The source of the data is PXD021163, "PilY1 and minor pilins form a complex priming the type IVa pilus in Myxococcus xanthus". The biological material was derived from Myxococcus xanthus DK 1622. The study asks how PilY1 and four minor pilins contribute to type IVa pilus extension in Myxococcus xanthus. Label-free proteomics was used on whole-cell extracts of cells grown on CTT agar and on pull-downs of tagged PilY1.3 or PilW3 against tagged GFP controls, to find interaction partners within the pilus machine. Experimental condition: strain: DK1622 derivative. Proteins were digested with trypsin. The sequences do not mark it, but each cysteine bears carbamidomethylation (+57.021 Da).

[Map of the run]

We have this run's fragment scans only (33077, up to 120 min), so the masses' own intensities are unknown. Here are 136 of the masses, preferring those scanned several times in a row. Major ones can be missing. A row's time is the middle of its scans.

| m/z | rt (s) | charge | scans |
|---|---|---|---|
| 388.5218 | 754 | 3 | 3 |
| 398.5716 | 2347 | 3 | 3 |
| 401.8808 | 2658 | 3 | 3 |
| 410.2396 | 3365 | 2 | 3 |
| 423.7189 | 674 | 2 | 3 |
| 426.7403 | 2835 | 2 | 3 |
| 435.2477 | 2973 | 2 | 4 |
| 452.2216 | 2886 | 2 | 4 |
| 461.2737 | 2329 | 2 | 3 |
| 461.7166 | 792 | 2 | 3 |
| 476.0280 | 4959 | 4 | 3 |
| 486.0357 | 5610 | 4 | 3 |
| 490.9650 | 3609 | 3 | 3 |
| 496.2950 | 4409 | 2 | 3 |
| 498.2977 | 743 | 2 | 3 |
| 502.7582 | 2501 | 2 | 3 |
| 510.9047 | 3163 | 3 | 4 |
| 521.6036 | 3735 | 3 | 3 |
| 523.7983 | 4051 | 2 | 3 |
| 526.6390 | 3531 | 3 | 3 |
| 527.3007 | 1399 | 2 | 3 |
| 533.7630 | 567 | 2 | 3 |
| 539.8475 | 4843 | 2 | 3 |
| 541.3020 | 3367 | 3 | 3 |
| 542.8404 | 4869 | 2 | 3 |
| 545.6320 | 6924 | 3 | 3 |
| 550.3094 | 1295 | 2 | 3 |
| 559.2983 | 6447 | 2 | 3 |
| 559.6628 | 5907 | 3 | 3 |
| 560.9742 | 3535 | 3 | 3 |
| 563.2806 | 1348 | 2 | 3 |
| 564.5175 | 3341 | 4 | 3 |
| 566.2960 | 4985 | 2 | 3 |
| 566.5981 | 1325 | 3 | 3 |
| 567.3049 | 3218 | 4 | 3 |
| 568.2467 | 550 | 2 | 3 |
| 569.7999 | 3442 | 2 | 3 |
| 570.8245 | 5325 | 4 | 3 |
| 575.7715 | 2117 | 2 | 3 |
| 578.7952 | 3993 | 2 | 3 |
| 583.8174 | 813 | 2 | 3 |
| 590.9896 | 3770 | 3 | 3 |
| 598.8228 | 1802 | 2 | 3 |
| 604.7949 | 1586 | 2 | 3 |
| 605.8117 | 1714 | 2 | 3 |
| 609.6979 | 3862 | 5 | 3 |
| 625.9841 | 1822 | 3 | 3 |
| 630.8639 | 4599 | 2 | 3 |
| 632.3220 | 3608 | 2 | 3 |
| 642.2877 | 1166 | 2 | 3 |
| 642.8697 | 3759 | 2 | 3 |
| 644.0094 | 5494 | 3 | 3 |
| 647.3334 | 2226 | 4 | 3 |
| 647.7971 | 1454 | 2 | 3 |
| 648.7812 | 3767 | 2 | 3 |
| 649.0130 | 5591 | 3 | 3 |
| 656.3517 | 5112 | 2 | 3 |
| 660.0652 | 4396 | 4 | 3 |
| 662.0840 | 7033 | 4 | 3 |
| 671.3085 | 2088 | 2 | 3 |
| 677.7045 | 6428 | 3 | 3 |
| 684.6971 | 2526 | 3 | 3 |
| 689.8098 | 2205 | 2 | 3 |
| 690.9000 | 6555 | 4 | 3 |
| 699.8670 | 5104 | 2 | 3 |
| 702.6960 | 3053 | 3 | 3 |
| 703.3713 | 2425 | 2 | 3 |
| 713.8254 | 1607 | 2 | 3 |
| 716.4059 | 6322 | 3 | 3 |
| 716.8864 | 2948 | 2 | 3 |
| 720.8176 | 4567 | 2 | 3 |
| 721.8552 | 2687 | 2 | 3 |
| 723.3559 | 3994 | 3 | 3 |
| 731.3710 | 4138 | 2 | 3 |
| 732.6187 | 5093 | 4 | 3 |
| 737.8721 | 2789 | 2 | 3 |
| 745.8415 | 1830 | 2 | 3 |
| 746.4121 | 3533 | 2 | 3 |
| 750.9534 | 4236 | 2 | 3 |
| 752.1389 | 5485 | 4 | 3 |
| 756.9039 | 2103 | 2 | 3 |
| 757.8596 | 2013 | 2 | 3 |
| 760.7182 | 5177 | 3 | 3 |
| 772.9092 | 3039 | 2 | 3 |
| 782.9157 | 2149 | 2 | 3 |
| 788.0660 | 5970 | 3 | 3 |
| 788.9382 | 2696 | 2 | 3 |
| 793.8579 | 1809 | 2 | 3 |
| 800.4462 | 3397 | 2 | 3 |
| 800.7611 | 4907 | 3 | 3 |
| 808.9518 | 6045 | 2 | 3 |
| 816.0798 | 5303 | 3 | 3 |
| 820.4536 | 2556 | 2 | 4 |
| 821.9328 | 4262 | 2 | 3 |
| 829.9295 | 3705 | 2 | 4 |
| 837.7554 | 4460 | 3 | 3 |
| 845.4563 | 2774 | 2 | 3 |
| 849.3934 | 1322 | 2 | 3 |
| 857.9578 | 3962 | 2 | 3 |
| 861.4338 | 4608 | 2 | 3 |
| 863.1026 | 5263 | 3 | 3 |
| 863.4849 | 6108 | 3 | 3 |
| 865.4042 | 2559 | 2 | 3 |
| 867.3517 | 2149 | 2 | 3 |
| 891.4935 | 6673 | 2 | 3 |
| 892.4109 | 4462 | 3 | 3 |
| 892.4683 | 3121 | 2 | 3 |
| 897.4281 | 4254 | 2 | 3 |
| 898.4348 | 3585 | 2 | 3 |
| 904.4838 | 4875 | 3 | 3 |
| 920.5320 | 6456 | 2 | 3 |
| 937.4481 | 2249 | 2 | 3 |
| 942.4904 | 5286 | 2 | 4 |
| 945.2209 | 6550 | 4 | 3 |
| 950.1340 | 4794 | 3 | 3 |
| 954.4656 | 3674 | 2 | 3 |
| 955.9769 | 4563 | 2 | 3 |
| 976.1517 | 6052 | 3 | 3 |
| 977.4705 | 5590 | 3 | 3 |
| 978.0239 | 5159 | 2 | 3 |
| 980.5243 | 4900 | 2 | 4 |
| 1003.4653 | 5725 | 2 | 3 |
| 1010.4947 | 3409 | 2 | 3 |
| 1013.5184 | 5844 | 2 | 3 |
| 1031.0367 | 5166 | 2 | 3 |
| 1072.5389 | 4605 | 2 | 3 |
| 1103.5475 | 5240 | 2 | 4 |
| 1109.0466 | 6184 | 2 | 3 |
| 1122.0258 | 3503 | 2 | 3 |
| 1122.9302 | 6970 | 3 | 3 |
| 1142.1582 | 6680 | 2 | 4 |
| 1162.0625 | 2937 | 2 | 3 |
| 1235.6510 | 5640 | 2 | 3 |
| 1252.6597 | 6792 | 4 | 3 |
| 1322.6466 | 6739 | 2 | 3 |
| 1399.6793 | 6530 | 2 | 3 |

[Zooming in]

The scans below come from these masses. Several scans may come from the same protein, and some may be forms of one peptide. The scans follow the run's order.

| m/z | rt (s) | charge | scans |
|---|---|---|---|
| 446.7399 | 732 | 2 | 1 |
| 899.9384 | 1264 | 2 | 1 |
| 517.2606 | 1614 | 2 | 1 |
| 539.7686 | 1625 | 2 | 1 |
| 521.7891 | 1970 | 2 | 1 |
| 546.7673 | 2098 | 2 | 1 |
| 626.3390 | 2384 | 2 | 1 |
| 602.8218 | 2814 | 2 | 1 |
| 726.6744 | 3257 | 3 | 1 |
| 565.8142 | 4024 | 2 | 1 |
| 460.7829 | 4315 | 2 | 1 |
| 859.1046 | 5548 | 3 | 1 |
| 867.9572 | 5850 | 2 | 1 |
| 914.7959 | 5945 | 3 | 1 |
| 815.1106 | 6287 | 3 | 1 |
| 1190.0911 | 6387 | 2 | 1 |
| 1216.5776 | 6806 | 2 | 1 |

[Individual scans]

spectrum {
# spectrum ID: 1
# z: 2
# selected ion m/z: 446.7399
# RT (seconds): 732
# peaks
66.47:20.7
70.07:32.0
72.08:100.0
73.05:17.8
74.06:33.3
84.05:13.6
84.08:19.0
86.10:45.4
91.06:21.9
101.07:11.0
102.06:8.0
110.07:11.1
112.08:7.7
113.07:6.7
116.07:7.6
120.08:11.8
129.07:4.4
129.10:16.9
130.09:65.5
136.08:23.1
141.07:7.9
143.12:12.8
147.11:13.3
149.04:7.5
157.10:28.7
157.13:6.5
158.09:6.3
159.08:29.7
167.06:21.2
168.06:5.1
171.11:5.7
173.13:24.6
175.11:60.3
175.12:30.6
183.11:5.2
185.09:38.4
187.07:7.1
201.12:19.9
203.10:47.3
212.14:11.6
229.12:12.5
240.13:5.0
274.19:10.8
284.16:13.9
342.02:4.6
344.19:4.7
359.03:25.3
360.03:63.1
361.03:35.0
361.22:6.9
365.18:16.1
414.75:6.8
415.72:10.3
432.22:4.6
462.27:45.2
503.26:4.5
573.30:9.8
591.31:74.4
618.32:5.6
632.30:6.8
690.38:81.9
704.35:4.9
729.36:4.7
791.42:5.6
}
Labelled peaks: 175.12 y1; 274.19 y2; 361.22 y3; 462.27 y4; 591.31 y5; 690.38 y6; 791.42 y7; 203.10 b2; 158.09 y1-NH3; 344.19 y3-NH3; 573.30 y5-H2O; 185.09 b2-H2O; 284.16 b3-H2O; 74.06 a1; 175.11 a2; 173.13 TV-CO internal; 183.11 TV-H2O internal; 201.12 TV internal; 229.12 VE internal; 72.08 immonium V; 84.05 immonium E-H2O; 102.06 immonium E
Likeliest peptide: TTVETSVR, 0.99
Source protein: Prepilin-type N-terminal cleavage/methylation domain protein (MXAN_1367, Q1DCJ9)

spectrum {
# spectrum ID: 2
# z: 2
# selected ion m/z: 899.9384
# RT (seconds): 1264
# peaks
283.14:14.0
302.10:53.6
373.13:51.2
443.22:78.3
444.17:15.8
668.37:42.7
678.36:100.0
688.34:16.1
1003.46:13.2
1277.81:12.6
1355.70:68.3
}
Labelled peaks: 443.22 y5; 668.37 y7; 1355.70 y13; 678.36 y13²⁺; 302.10 b3; 373.13 b4; 444.17 b5; 283.14 PGQ internal; 688.34 PPHQVE internal
Likeliest peptide: DDAAAPPHQVEPKPGQAA, 0.90
Source protein: Efflux transporter, AcrB/AcrD/AcrF family, inner membrane component (MXAN_0667, Q1DEI8)

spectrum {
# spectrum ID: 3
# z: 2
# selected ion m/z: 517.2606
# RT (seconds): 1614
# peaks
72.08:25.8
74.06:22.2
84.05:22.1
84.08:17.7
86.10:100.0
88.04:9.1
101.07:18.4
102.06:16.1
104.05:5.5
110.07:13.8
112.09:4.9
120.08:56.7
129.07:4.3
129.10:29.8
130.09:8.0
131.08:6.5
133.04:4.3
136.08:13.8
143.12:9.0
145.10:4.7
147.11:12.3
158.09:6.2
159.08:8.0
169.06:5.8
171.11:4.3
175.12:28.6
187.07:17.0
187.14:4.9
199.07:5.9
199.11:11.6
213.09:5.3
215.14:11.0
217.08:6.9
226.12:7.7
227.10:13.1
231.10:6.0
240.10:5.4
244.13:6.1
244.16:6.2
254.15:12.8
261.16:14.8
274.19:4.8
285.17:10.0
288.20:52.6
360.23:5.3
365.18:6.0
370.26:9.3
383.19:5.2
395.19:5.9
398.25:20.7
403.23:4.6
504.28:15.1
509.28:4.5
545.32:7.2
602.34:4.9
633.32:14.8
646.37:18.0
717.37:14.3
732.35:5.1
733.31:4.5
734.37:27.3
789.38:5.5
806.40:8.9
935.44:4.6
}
Labelled peaks: 175.12 y1; 288.20 y2; 403.23 y3; 504.28 y4; 633.32 y5; 734.37 y6; 187.07 b2; 158.09 y1-NH3; 244.13 y4-NH3²⁺; 169.06 b2-H2O; 383.19 b4-H2O; 102.06 a1; 159.08 a2; 74.06 immonium T; 84.05 immonium E-H2O; 86.10 immonium L/I; 88.04 immonium D; 112.09 immonium R-NH3
Likeliest peptide: EGITETDIR, 0.99
Source protein: Efflux transporter, AcrB/AcrD/AcrF family, inner membrane component (MXAN_0667, Q1DEI8)

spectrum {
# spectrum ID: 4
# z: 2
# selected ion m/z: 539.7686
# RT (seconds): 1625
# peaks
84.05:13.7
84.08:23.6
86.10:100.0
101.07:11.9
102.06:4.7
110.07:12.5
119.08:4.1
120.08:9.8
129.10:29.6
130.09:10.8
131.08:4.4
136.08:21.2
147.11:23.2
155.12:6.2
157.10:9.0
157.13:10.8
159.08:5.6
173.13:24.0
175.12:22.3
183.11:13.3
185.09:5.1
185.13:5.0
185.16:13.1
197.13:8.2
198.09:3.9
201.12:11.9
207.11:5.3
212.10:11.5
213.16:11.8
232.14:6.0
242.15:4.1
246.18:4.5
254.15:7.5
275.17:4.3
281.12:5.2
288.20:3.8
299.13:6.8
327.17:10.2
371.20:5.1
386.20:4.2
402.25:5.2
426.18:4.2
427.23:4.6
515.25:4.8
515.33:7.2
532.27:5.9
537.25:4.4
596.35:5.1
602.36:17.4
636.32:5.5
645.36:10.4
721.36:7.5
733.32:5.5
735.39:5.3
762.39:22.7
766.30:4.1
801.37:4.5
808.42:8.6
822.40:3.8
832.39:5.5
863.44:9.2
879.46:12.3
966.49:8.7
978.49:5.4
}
Labelled peaks: 175.12 y1; 288.20 y2; 402.25 y3; 515.33 y4; 602.36 y5; 762.39 y6; 863.44 y7; 198.09 b3-H2O; 299.13 b4-H2O; 86.10 immonium L/I
Likeliest peptide: GGTTCSLNLR, 0.99
Source protein: Glyoxalase family protein (MXAN_5527, Q1D103)

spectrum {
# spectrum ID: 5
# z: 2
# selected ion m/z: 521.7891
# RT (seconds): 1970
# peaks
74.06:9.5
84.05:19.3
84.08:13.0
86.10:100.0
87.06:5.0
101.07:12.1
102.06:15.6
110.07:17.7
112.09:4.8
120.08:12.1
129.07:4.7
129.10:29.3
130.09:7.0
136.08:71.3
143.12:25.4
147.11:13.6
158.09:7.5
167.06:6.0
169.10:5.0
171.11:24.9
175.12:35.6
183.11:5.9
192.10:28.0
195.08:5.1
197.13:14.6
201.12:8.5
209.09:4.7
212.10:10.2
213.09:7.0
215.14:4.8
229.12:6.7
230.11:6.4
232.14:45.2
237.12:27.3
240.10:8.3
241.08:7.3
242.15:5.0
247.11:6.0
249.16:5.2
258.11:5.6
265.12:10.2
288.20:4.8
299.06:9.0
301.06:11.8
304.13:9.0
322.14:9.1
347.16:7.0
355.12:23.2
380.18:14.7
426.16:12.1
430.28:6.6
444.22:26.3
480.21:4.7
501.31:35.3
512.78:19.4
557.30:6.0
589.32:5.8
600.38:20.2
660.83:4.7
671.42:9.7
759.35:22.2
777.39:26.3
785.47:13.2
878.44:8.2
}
Labelled peaks: 175.12 y1; 288.20 y2; 430.28 y4; 501.31 y5; 600.38 y6; 671.42 y7; 785.47 y8; 258.11 b2; 158.09 y1-NH3; 240.10 b2-H2O; 241.08 b2-NH3; 355.12 b3-NH3; 426.16 b4-NH3; 101.07 a1; 230.11 a2; 512.78 p-H2O²⁺; 242.15 AVA internal; 84.05 immonium E-H2O; 86.10 immonium L/I; 87.06 immonium N; 102.06 immonium E; 112.09 immonium R-NH3
Likeliest peptide: QENAVAAALR, 0.90
Source protein: Efflux transporter, AcrB/AcrD/AcrF family, inner membrane component (MXAN_0667, Q1DEI8)
Probable co-eluting peptide: YTGYLPDGR (2+), giving 232.14 y2; 265.12 b2; 322.14 b3; 444.22 y4; 557.30 y5; 777.39 y7; 878.44 y8

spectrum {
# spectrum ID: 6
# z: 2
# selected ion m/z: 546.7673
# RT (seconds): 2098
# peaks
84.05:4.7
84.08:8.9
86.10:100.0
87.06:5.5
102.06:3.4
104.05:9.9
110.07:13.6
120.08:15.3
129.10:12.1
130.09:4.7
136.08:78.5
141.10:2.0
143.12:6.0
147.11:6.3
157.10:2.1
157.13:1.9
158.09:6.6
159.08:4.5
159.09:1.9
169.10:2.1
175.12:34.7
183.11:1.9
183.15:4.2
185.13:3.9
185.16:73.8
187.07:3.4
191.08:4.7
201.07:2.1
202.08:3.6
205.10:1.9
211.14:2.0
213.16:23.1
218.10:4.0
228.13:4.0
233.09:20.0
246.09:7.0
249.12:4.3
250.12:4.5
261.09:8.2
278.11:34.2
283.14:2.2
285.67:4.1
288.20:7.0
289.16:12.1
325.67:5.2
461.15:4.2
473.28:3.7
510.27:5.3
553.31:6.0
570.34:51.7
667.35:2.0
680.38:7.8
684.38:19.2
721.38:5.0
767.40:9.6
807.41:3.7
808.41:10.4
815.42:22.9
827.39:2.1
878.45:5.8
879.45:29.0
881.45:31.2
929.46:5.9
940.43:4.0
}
Labelled peaks: 175.12 y1; 288.20 y2; 473.28 y4; 570.34 y5; 285.67 y5²⁺; 684.38 y6; 815.42 y7; 929.46 y8; 278.11 b2; 158.09 y1-NH3; 553.31 y5-NH3; 667.35 y6-NH3; 261.09 b2-NH3; 250.12 a2; 141.10 PA-CO internal; 169.10 PA internal; 218.10 NM-CO internal; 228.13 NI internal; 246.09 NM internal; 283.14 NPA internal; 86.10 immonium L/I; 87.06 immonium N; 104.05 immonium M; 136.08 immonium Y
Likeliest peptide: YNMNPANIR, 0.99
Source protein: Prepilin-type N-terminal cleavage/methylation domain protein (MXAN_1367, Q1DCJ9)

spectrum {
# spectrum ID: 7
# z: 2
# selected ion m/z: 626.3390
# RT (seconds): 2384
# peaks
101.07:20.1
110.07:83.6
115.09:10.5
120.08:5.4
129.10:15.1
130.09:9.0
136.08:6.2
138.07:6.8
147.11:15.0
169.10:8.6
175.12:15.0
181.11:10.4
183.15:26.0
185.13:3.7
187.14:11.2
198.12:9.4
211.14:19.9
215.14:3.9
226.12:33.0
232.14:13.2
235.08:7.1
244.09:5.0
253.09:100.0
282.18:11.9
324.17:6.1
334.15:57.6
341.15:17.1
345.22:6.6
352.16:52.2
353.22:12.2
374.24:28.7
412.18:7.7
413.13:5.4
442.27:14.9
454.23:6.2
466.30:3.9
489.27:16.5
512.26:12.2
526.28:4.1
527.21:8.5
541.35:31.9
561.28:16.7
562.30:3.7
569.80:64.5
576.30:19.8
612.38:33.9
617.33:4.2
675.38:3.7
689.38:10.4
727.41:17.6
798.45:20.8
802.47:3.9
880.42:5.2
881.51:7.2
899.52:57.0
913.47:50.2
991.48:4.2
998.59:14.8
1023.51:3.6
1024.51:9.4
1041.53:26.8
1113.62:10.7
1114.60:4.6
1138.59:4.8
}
Labelled peaks: 175.12 y1; 232.14 y2; 345.22 y3; 541.35 y5; 612.38 y6; 727.41 y7; 798.45 y8; 913.47 y9; 1041.53 y10; 1138.59 y11; 569.80 y11²⁺; 211.14 b2; 454.23 b4; 1023.51 y10-H2O; 1024.51 y10-NH3; 512.26 y10-H2O²⁺; 561.28 y11-NH3²⁺; 183.15 a2; 617.33 p-H2O²⁺; 341.15 PQD internal; 412.18 PQDA internal; 527.21 PQDAD internal; 101.07 immonium Q
Likeliest peptide: LPQDADAPVIGR, 0.99
Source protein: Efflux transporter, AcrB/AcrD/AcrF family, inner membrane component (MXAN_0667, Q1DEI8)

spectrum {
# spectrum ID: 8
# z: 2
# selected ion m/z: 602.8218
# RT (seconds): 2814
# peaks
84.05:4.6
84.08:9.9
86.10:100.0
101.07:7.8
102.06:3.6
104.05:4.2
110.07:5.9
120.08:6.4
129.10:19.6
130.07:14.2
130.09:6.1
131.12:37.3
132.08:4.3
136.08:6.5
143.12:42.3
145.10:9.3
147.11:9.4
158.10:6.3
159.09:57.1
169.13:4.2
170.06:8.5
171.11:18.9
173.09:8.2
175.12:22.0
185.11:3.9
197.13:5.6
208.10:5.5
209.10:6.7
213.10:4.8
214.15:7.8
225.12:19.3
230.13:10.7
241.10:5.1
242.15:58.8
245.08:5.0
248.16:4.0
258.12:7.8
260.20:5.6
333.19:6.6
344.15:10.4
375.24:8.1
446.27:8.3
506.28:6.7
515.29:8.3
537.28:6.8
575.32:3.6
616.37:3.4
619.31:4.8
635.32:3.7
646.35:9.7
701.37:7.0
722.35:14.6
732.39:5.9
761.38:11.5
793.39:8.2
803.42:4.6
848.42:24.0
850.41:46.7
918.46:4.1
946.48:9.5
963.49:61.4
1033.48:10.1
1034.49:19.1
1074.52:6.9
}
Labelled peaks: 175.12 y1; 375.24 y3; 506.28 y4; 635.32 y5; 722.35 y6; 793.39 y7; 850.41 y8; 963.49 y9; 242.15 b2; 1074.52 y10-NH3; 537.28 y10-H2O²⁺; 225.12 b2-NH3; 214.15 a2; 84.05 immonium E-H2O; 86.10 immonium L/I; 101.07 immonium Q; 102.06 immonium E; 104.05 immonium M
Likeliest peptide: LQLGASEMTVR, 0.99
Source protein: Efflux transporter, AcrB/AcrD/AcrF family, inner membrane component (MXAN_0667, Q1DEI8)
Probable co-eluting peptide: AVWSDAELASR (2+), giving 171.11 b2; 333.19 y3; 446.27 y4; 575.32 y5; 646.35 y6; 761.38 y7; 848.42 y8; 1034.49 y9

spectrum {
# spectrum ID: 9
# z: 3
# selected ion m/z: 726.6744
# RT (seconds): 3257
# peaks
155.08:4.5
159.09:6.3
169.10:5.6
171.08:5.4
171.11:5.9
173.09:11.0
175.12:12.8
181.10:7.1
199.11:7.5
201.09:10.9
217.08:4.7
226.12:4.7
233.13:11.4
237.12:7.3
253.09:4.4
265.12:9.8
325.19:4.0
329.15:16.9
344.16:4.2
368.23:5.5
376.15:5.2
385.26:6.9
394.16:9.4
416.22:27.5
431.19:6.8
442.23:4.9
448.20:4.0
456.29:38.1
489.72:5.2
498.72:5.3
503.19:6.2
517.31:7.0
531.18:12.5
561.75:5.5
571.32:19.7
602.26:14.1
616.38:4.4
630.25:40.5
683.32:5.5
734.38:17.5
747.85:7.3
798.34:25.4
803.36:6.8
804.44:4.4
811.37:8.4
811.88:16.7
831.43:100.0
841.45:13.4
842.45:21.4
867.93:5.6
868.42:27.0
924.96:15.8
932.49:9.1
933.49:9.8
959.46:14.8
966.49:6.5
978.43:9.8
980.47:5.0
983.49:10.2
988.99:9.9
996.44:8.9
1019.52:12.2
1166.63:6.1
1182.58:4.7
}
Labelled peaks: 175.12 y1; 385.26 y3; 456.29 y4; 571.32 y5; 734.38 y6; 831.43 y7; 416.22 y7²⁺; 932.49 y8; 1019.52 y9; 1182.58 y10; 531.18 b4; 630.25 b5; 798.34 b7; 448.20 b8²⁺; 996.44 b9; 498.72 b9²⁺; 368.23 y3-NH3; 978.43 b9-H2O; 489.72 b9-H2O²⁺; 503.19 a4; 602.26 a5; 169.10 PA internal; 171.11 PT-CO internal; 181.10 PT-H2O internal; 199.11 PT internal; 237.12 TY-CO internal; 253.09 DH internal; 265.12 TY internal; 376.15 PYD internal; 933.49 y8+i
Likeliest peptide: YDDHVPAPTYSTPYDAPLR, 0.99
Source protein: Prepilin-type N-terminal cleavage/methylation domain protein (MXAN_1367, Q1DCJ9)

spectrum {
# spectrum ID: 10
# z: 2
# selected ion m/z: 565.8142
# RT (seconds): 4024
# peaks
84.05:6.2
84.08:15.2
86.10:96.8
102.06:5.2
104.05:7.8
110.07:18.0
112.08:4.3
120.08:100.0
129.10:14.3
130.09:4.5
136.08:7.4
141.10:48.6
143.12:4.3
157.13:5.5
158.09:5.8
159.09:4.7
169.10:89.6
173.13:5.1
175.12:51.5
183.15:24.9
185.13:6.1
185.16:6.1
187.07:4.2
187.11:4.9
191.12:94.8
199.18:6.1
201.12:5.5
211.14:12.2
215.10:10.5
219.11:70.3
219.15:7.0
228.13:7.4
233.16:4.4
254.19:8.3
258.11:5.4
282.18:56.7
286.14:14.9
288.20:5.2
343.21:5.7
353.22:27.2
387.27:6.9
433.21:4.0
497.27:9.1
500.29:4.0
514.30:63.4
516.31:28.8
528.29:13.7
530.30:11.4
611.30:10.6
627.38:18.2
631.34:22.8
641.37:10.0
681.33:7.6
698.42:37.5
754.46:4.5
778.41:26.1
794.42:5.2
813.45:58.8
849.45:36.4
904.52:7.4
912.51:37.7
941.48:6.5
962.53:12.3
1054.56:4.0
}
Labelled peaks: 175.12 y1; 514.30 y4; 627.38 y5; 698.42 y6; 813.45 y7; 912.51 y8; 530.30 y9²⁺; 219.11 b2; 433.21 b4; 158.09 y1-NH3; 497.27 y4-NH3; 191.12 a2; 157.13 AL-CO internal; 183.15 LP-CO internal; 185.13 AL internal; 187.07 DA internal; 187.11 VD-CO internal; 211.14 LP internal; 215.10 VD internal; 282.18 ALP internal; 286.14 VDA internal; 84.05 immonium E-H2O; 86.10 immonium L/I; 102.06 immonium E; 120.08 immonium F
Likeliest peptide: AFVDALPLER, 0.99
Source protein: Uncharacterized protein (MXAN_4955, Q1D2L2)
Probable co-eluting peptide: RPNSPELFLLNAPAR (3+), giving 343.21 y3; 528.29 y5; 641.37 y6; 681.33 b6; 754.46 y7; 794.42 b7; 941.48 b8

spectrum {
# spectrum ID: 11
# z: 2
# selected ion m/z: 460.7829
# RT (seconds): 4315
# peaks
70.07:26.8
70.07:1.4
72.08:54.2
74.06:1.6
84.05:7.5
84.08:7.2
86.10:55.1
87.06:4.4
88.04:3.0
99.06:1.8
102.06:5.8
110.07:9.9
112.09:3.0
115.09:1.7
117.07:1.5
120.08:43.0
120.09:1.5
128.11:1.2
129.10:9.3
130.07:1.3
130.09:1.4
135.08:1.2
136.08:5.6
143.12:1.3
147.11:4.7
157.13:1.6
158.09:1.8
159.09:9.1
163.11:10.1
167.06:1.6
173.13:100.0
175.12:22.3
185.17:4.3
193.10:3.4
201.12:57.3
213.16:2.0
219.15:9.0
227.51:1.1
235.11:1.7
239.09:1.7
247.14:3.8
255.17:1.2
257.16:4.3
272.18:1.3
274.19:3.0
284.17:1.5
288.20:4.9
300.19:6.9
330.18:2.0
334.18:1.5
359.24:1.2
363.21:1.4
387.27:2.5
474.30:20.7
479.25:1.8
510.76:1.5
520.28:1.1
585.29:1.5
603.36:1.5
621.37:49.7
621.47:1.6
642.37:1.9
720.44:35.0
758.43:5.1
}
Labelled peaks: 175.12 y1; 274.19 y2; 387.27 y3; 474.30 y4; 621.37 y5; 720.44 y6; 201.12 b2; 300.19 b3; 158.09 y1-NH3; 257.16 y2-NH3; 603.36 y5-H2O; 173.13 a2; 185.17 LV-CO internal; 213.16 LV internal; 219.15 VF-CO internal; 235.11 FS internal; 247.14 VF internal; 334.18 VFS internal; 72.08 immonium V; 86.10 immonium L/I; 112.09 immonium R-NH3; 120.08 immonium F
Likeliest peptide: SLVFSLVR, 0.99
Source protein: RNA polymerase sigma-70 factor, ECF subfamily (MXAN_2395, Q1D9Q8)

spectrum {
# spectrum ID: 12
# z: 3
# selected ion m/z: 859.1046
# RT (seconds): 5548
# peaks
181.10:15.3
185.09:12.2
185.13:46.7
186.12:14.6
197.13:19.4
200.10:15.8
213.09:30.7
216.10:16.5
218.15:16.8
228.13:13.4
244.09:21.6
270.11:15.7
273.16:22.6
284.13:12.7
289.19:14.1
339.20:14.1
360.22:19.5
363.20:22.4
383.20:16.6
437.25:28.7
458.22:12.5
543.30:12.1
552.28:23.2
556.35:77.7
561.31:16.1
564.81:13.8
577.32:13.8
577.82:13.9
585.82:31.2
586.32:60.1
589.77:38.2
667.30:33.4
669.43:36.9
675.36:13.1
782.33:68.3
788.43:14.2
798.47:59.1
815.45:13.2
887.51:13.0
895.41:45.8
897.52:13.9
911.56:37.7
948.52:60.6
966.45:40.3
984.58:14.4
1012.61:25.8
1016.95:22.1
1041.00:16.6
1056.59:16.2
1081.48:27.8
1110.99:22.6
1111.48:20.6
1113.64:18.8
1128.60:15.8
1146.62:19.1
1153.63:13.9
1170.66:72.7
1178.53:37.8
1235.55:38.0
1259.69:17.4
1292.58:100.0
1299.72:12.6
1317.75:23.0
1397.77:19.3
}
Labelled peaks: 437.25 y3; 552.28 y4; 667.30 y5; 782.33 y6; 895.41 y7; 966.45 y8; 1081.48 y9; 1178.53 y10; 589.77 y10²⁺; 1235.55 y11; 1292.58 y12; 585.82 b11²⁺; 1397.77 b14; 228.13 IGG internal; 270.11 GPD internal; 284.13 PDA internal
Likeliest peptide: WPVLPHGVGLNIGGPDALDDDYVR, 0.99
Source protein: Uncharacterized protein (MXAN_4955, Q1D2L2)

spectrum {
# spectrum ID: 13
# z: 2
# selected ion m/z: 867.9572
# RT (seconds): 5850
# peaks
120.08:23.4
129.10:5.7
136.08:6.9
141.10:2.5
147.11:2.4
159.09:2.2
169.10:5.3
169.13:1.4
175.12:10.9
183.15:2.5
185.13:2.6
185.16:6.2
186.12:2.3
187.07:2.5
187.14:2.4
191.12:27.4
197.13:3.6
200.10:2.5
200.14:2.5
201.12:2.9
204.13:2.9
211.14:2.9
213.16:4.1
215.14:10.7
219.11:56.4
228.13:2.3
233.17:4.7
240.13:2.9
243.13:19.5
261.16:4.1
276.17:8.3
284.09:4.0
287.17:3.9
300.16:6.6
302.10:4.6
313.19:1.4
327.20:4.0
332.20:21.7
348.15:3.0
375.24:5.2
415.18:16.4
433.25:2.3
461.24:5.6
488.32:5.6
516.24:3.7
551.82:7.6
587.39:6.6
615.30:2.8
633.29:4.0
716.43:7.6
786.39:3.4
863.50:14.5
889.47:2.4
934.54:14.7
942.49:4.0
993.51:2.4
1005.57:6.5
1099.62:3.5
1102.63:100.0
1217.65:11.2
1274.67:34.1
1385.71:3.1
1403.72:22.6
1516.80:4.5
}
Labelled peaks: 175.12 y1; 276.17 y2; 375.24 y3; 488.32 y4; 587.39 y5; 716.43 y6; 863.50 y7; 934.54 y8; 1005.57 y9; 1102.63 y10; 551.82 y10²⁺; 1217.65 y11; 1274.67 y12; 1403.72 y13; 1516.80 y14; 219.11 b2; 332.20 b3; 461.24 b4; 633.29 b6; 1385.71 y13-H2O; 191.12 a2; 433.25 a4; 141.10 PA-CO internal; 169.10 PA internal; 185.16 VL-CO internal; 187.07 EG internal; 201.12 VT internal; 213.16 VL internal; 215.14 LE-CO internal; 233.17 FL-CO internal; 240.13 PAA internal; 243.13 LE internal; 261.16 FL internal; 284.09 EGD-H2O internal; 300.16 LEG internal; 302.10 EGD internal; 348.15 AFE internal; 415.18 LEGD internal; 516.24 PAAFE internal; 120.08 immonium F
Likeliest peptide: AFLEGDPAAFEVLVTR, 0.99
Source protein: RNA polymerase sigma-70 factor, ECF subfamily (MXAN_2395, Q1D9Q8)

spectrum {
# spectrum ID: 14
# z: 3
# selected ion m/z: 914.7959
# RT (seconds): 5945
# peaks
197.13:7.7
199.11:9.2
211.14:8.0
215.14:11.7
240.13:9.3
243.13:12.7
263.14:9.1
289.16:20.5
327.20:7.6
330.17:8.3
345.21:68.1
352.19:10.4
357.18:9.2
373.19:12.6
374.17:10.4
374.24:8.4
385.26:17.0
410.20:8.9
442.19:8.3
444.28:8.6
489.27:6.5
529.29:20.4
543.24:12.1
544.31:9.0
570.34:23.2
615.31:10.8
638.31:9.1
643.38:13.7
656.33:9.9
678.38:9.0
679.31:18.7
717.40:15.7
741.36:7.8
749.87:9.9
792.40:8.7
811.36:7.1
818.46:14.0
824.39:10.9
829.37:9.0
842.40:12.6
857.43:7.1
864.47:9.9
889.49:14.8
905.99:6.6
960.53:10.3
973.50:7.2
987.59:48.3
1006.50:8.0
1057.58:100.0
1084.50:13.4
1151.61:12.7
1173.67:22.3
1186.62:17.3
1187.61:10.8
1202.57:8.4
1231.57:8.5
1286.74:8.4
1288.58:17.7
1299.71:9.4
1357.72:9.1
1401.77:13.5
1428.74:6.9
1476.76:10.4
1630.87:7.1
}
Labelled peaks: 385.26 y3; 570.34 y5; 717.40 y6; 818.46 y7; 889.49 y8; 960.53 y9; 1057.58 y10; 529.29 y10²⁺; 1186.62 y11; 1299.71 y12; 1428.74 y13; 829.37 b9; 811.36 b9-H2O; 240.13 PAA internal; 357.18 QLD internal; 373.19 PFQ internal
Likeliest peptide: GQLDGTGAEPFQLELEPAATFGQPLR, 0.90
Source protein: Prepilin-type N-terminal cleavage/methylation domain protein (MXAN_1367, Q1DCJ9)

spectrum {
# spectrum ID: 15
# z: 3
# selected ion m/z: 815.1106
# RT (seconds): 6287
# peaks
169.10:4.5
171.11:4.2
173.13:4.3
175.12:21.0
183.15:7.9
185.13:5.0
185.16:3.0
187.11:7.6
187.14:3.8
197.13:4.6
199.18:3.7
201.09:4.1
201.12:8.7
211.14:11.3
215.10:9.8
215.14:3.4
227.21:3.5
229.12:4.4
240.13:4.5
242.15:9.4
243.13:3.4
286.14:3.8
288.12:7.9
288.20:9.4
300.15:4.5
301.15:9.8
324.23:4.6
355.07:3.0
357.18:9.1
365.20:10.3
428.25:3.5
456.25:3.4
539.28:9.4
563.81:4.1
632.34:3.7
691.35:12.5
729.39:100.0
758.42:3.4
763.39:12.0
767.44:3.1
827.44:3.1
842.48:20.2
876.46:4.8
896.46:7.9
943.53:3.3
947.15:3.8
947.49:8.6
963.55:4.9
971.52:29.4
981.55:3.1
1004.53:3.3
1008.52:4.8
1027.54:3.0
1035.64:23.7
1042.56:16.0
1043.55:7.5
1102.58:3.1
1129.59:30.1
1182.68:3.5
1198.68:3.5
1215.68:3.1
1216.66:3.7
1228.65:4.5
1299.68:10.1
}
Labelled peaks: 175.12 y1; 288.20 y2; 632.34 y5; 729.39 y6; 365.20 y6²⁺; 842.48 y7; 971.52 y8; 1042.56 y9; 1129.59 y10; 1228.65 y11; 1299.68 y12; 215.10 b2; 456.25 b5; 767.44 b8; 981.55 b10; 1215.68 b12; 539.28 b6-H2O; 963.55 b10-H2O; 187.11 a2; 428.25 a5; 171.11 LG internal; 183.15 PI-CO internal; 187.14 LT-CO internal; 197.13 LT-H2O internal; 201.09 AE internal; 201.12 DL-CO internal; 211.14 PI internal; 215.14 LT internal; 229.12 DL internal; 242.15 LGA internal; 243.13 EL internal; 286.14 DLG internal; 288.12 SAE internal; 324.23 PIL internal; 357.18 DLGA internal
Likeliest peptide: VDLGATPILTYAVSAELPSQELR, 0.99
Source protein: Efflux transporter, AcrB/AcrD/AcrF family, inner membrane component (MXAN_0667, Q1DEI8)

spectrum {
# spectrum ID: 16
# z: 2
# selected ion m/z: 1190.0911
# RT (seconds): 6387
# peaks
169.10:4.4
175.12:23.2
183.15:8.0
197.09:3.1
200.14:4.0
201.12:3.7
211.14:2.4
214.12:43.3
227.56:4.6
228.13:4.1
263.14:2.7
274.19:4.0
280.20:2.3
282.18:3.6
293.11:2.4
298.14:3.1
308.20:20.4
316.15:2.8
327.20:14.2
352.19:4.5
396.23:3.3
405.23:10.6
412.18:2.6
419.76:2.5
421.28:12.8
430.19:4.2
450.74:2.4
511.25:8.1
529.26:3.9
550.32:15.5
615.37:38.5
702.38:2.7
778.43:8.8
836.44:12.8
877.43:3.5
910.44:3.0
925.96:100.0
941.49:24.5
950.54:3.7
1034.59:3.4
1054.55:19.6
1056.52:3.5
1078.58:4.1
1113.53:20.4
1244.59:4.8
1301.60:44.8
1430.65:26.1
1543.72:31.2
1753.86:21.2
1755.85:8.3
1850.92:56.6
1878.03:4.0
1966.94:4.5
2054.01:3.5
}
Labelled peaks: 175.12 y1; 274.19 y2; 405.23 y3; 615.37 y5; 778.43 y6; 941.49 y7; 1056.52 y8; 1113.53 y9; 1244.59 y10; 1301.60 y11; 1430.65 y12; 1543.72 y13; 1753.86 y15; 877.43 y15²⁺; 1850.92 y16; 925.96 y16²⁺; 214.12 b2; 327.20 b3; 529.26 b5; 836.44 b8; 1078.58 b10; 197.09 b2-NH3; 396.23 b4-H2O; 511.25 b5-H2O; 183.15 PI-CO internal; 200.14 NL-CO internal; 201.12 LS internal; 211.14 PI internal; 228.13 NL internal; 298.14 LSD-H2O internal; 308.20 PPI internal; 316.15 LSD internal; 421.28 PPIL internal; 430.19 NLSD internal; 550.32 PPILE internal
Likeliest peptide: VNLSDPPILEGMGDYYPIMVR, 0.99
Source protein: Efflux transporter, AcrB/AcrD/AcrF family, inner membrane component (MXAN_0667, Q1DEI8)

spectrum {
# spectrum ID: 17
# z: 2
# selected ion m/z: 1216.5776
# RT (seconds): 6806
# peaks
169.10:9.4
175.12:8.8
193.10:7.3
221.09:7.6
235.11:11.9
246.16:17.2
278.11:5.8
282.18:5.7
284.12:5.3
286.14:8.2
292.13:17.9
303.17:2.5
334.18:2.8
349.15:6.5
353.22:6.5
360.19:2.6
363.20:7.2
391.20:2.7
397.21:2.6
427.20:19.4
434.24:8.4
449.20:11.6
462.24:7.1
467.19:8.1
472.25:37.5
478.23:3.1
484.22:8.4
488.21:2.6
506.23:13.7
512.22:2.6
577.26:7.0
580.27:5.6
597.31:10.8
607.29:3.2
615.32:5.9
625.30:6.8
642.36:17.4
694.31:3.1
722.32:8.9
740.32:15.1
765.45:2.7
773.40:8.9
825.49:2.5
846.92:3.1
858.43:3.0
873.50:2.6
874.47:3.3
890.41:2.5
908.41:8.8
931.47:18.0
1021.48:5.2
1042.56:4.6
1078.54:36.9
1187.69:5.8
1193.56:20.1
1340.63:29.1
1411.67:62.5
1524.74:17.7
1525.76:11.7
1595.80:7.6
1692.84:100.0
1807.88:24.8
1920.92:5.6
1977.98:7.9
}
Labelled peaks: 175.12 y1; 246.16 y2; 472.25 y4; 642.36 y6; 773.40 y7; 931.47 y9; 1078.54 y10; 1193.56 y11; 1340.63 y12; 1411.67 y13; 1524.74 y14; 1595.80 y15; 1692.84 y16; 846.92 y16²⁺; 1807.88 y17; 1977.98 y19; 235.11 b2; 292.13 b3; 512.22 b5; 625.30 b6; 740.32 b7; 908.41 b9; 607.29 b6-H2O; 722.32 b7-H2O; 890.41 b9-H2O; 484.22 a5; 597.31 a6; 169.10 PA internal; 193.10 GY-CO internal; 221.09 GY internal; 278.11 GYG internal; 282.18 PAI internal; 284.12 DPA internal; 286.14 GLD internal; 334.18 YGL internal; 349.15 AGYG internal; 353.22 PAIA internal; 391.20 GYGL internal; 397.21 LDPA internal; 449.20 YGLD internal; 467.19 FDFG internal; 615.32 PAIAFD internal
Likeliest peptide: YAGYGLDPAIAFDFGTMGLPEAR, 0.99
Source protein: Prepilin-type N-terminal cleavage/methylation domain protein (MXAN_1367, Q1DCJ9)

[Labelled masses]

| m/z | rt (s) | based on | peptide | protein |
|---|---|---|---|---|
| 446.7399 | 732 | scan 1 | TTVETSVR | Prepilin-type N-terminal cleavage/methylation domain protein (Q1DCJ9) |
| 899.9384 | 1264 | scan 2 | DDAAAPPHQVEPKPGQAA | Efflux transporter, AcrB/AcrD/AcrF family, inner membrane component (Q1DEI8) |
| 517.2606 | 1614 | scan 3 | EGITETDIR | Efflux transporter, AcrB/AcrD/AcrF family, inner membrane component (Q1DEI8) |
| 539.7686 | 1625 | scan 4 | GGTTCSLNLR | Glyoxalase family protein (Q1D103) |
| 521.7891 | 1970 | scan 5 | QENAVAAALR | Efflux transporter, AcrB/AcrD/AcrF family, inner membrane component (Q1DEI8) |
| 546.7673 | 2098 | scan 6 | YNMNPANIR | Prepilin-type N-terminal cleavage/methylation domain protein (Q1DCJ9) |
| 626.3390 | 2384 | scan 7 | LPQDADAPVIGR | Efflux transporter, AcrB/AcrD/AcrF family, inner membrane component (Q1DEI8) |
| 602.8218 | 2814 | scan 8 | LQLGASEMTVR | Efflux transporter, AcrB/AcrD/AcrF family, inner membrane component (Q1DEI8) |
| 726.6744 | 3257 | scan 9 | YDDHVPAPTYSTPYDAPLR | Prepilin-type N-terminal cleavage/methylation domain protein (Q1DCJ9) |
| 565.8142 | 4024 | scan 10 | AFVDALPLER | Uncharacterized protein (Q1D2L2) |
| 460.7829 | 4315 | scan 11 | SLVFSLVR | RNA polymerase sigma-70 factor, ECF subfamily (Q1D9Q8) |
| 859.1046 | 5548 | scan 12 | WPVLPHGVGLNIGGPDALDDDYVR | Uncharacterized protein (Q1D2L2) |
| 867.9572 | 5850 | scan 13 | AFLEGDPAAFEVLVTR | RNA polymerase sigma-70 factor, ECF subfamily (Q1D9Q8) |
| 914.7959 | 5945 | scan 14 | GQLDGTGAEPFQLELEPAATFGQPLR | Prepilin-type N-terminal cleavage/methylation domain protein (Q1DCJ9) |
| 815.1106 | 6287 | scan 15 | VDLGATPILTYAVSAELPSQELR | Efflux transporter, AcrB/AcrD/AcrF family, inner membrane component (Q1DEI8) |
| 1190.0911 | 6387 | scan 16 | VNLSDPPILEGMGDYYPIMVR | Efflux transporter, AcrB/AcrD/AcrF family, inner membrane component (Q1DEI8) |
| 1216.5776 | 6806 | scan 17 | YAGYGLDPAIAFDFGTMGLPEAR | Prepilin-type N-terminal cleavage/methylation domain protein (Q1DCJ9) |

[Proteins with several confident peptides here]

- Scans 1, 6, 9, 14 and 17: 5 peptides of Prepilin-type N-terminal cleavage/methylation domain protein (MXAN_1367, Q1DCJ9). These scans cover residues 68-90, 122-147, 292-319 and 359-366 of its 395 residues.
- Scans 2, 3, 5, 7, 8, 15 and 16: 7 peptides of Efflux transporter, AcrB/AcrD/AcrF family, inner membrane component (MXAN_0667, Q1DEI8). These scans cover residues 119-153, 218-228, 499-508, 647-667, 744-752 and 1021-1038 of its 1038 residues.
- Scans 10 and 12: 2 peptides of Uncharacterized protein (MXAN_4955, Q1D2L2). These scans cover residues 62-85 and 197-206 of its 281 residues.
- Scans 11 and 13: 2 peptides of RNA polymerase sigma-70 factor, ECF subfamily (MXAN_2395, Q1D9Q8). These scans cover residues 33-48 and 51-58 of its 213 residues.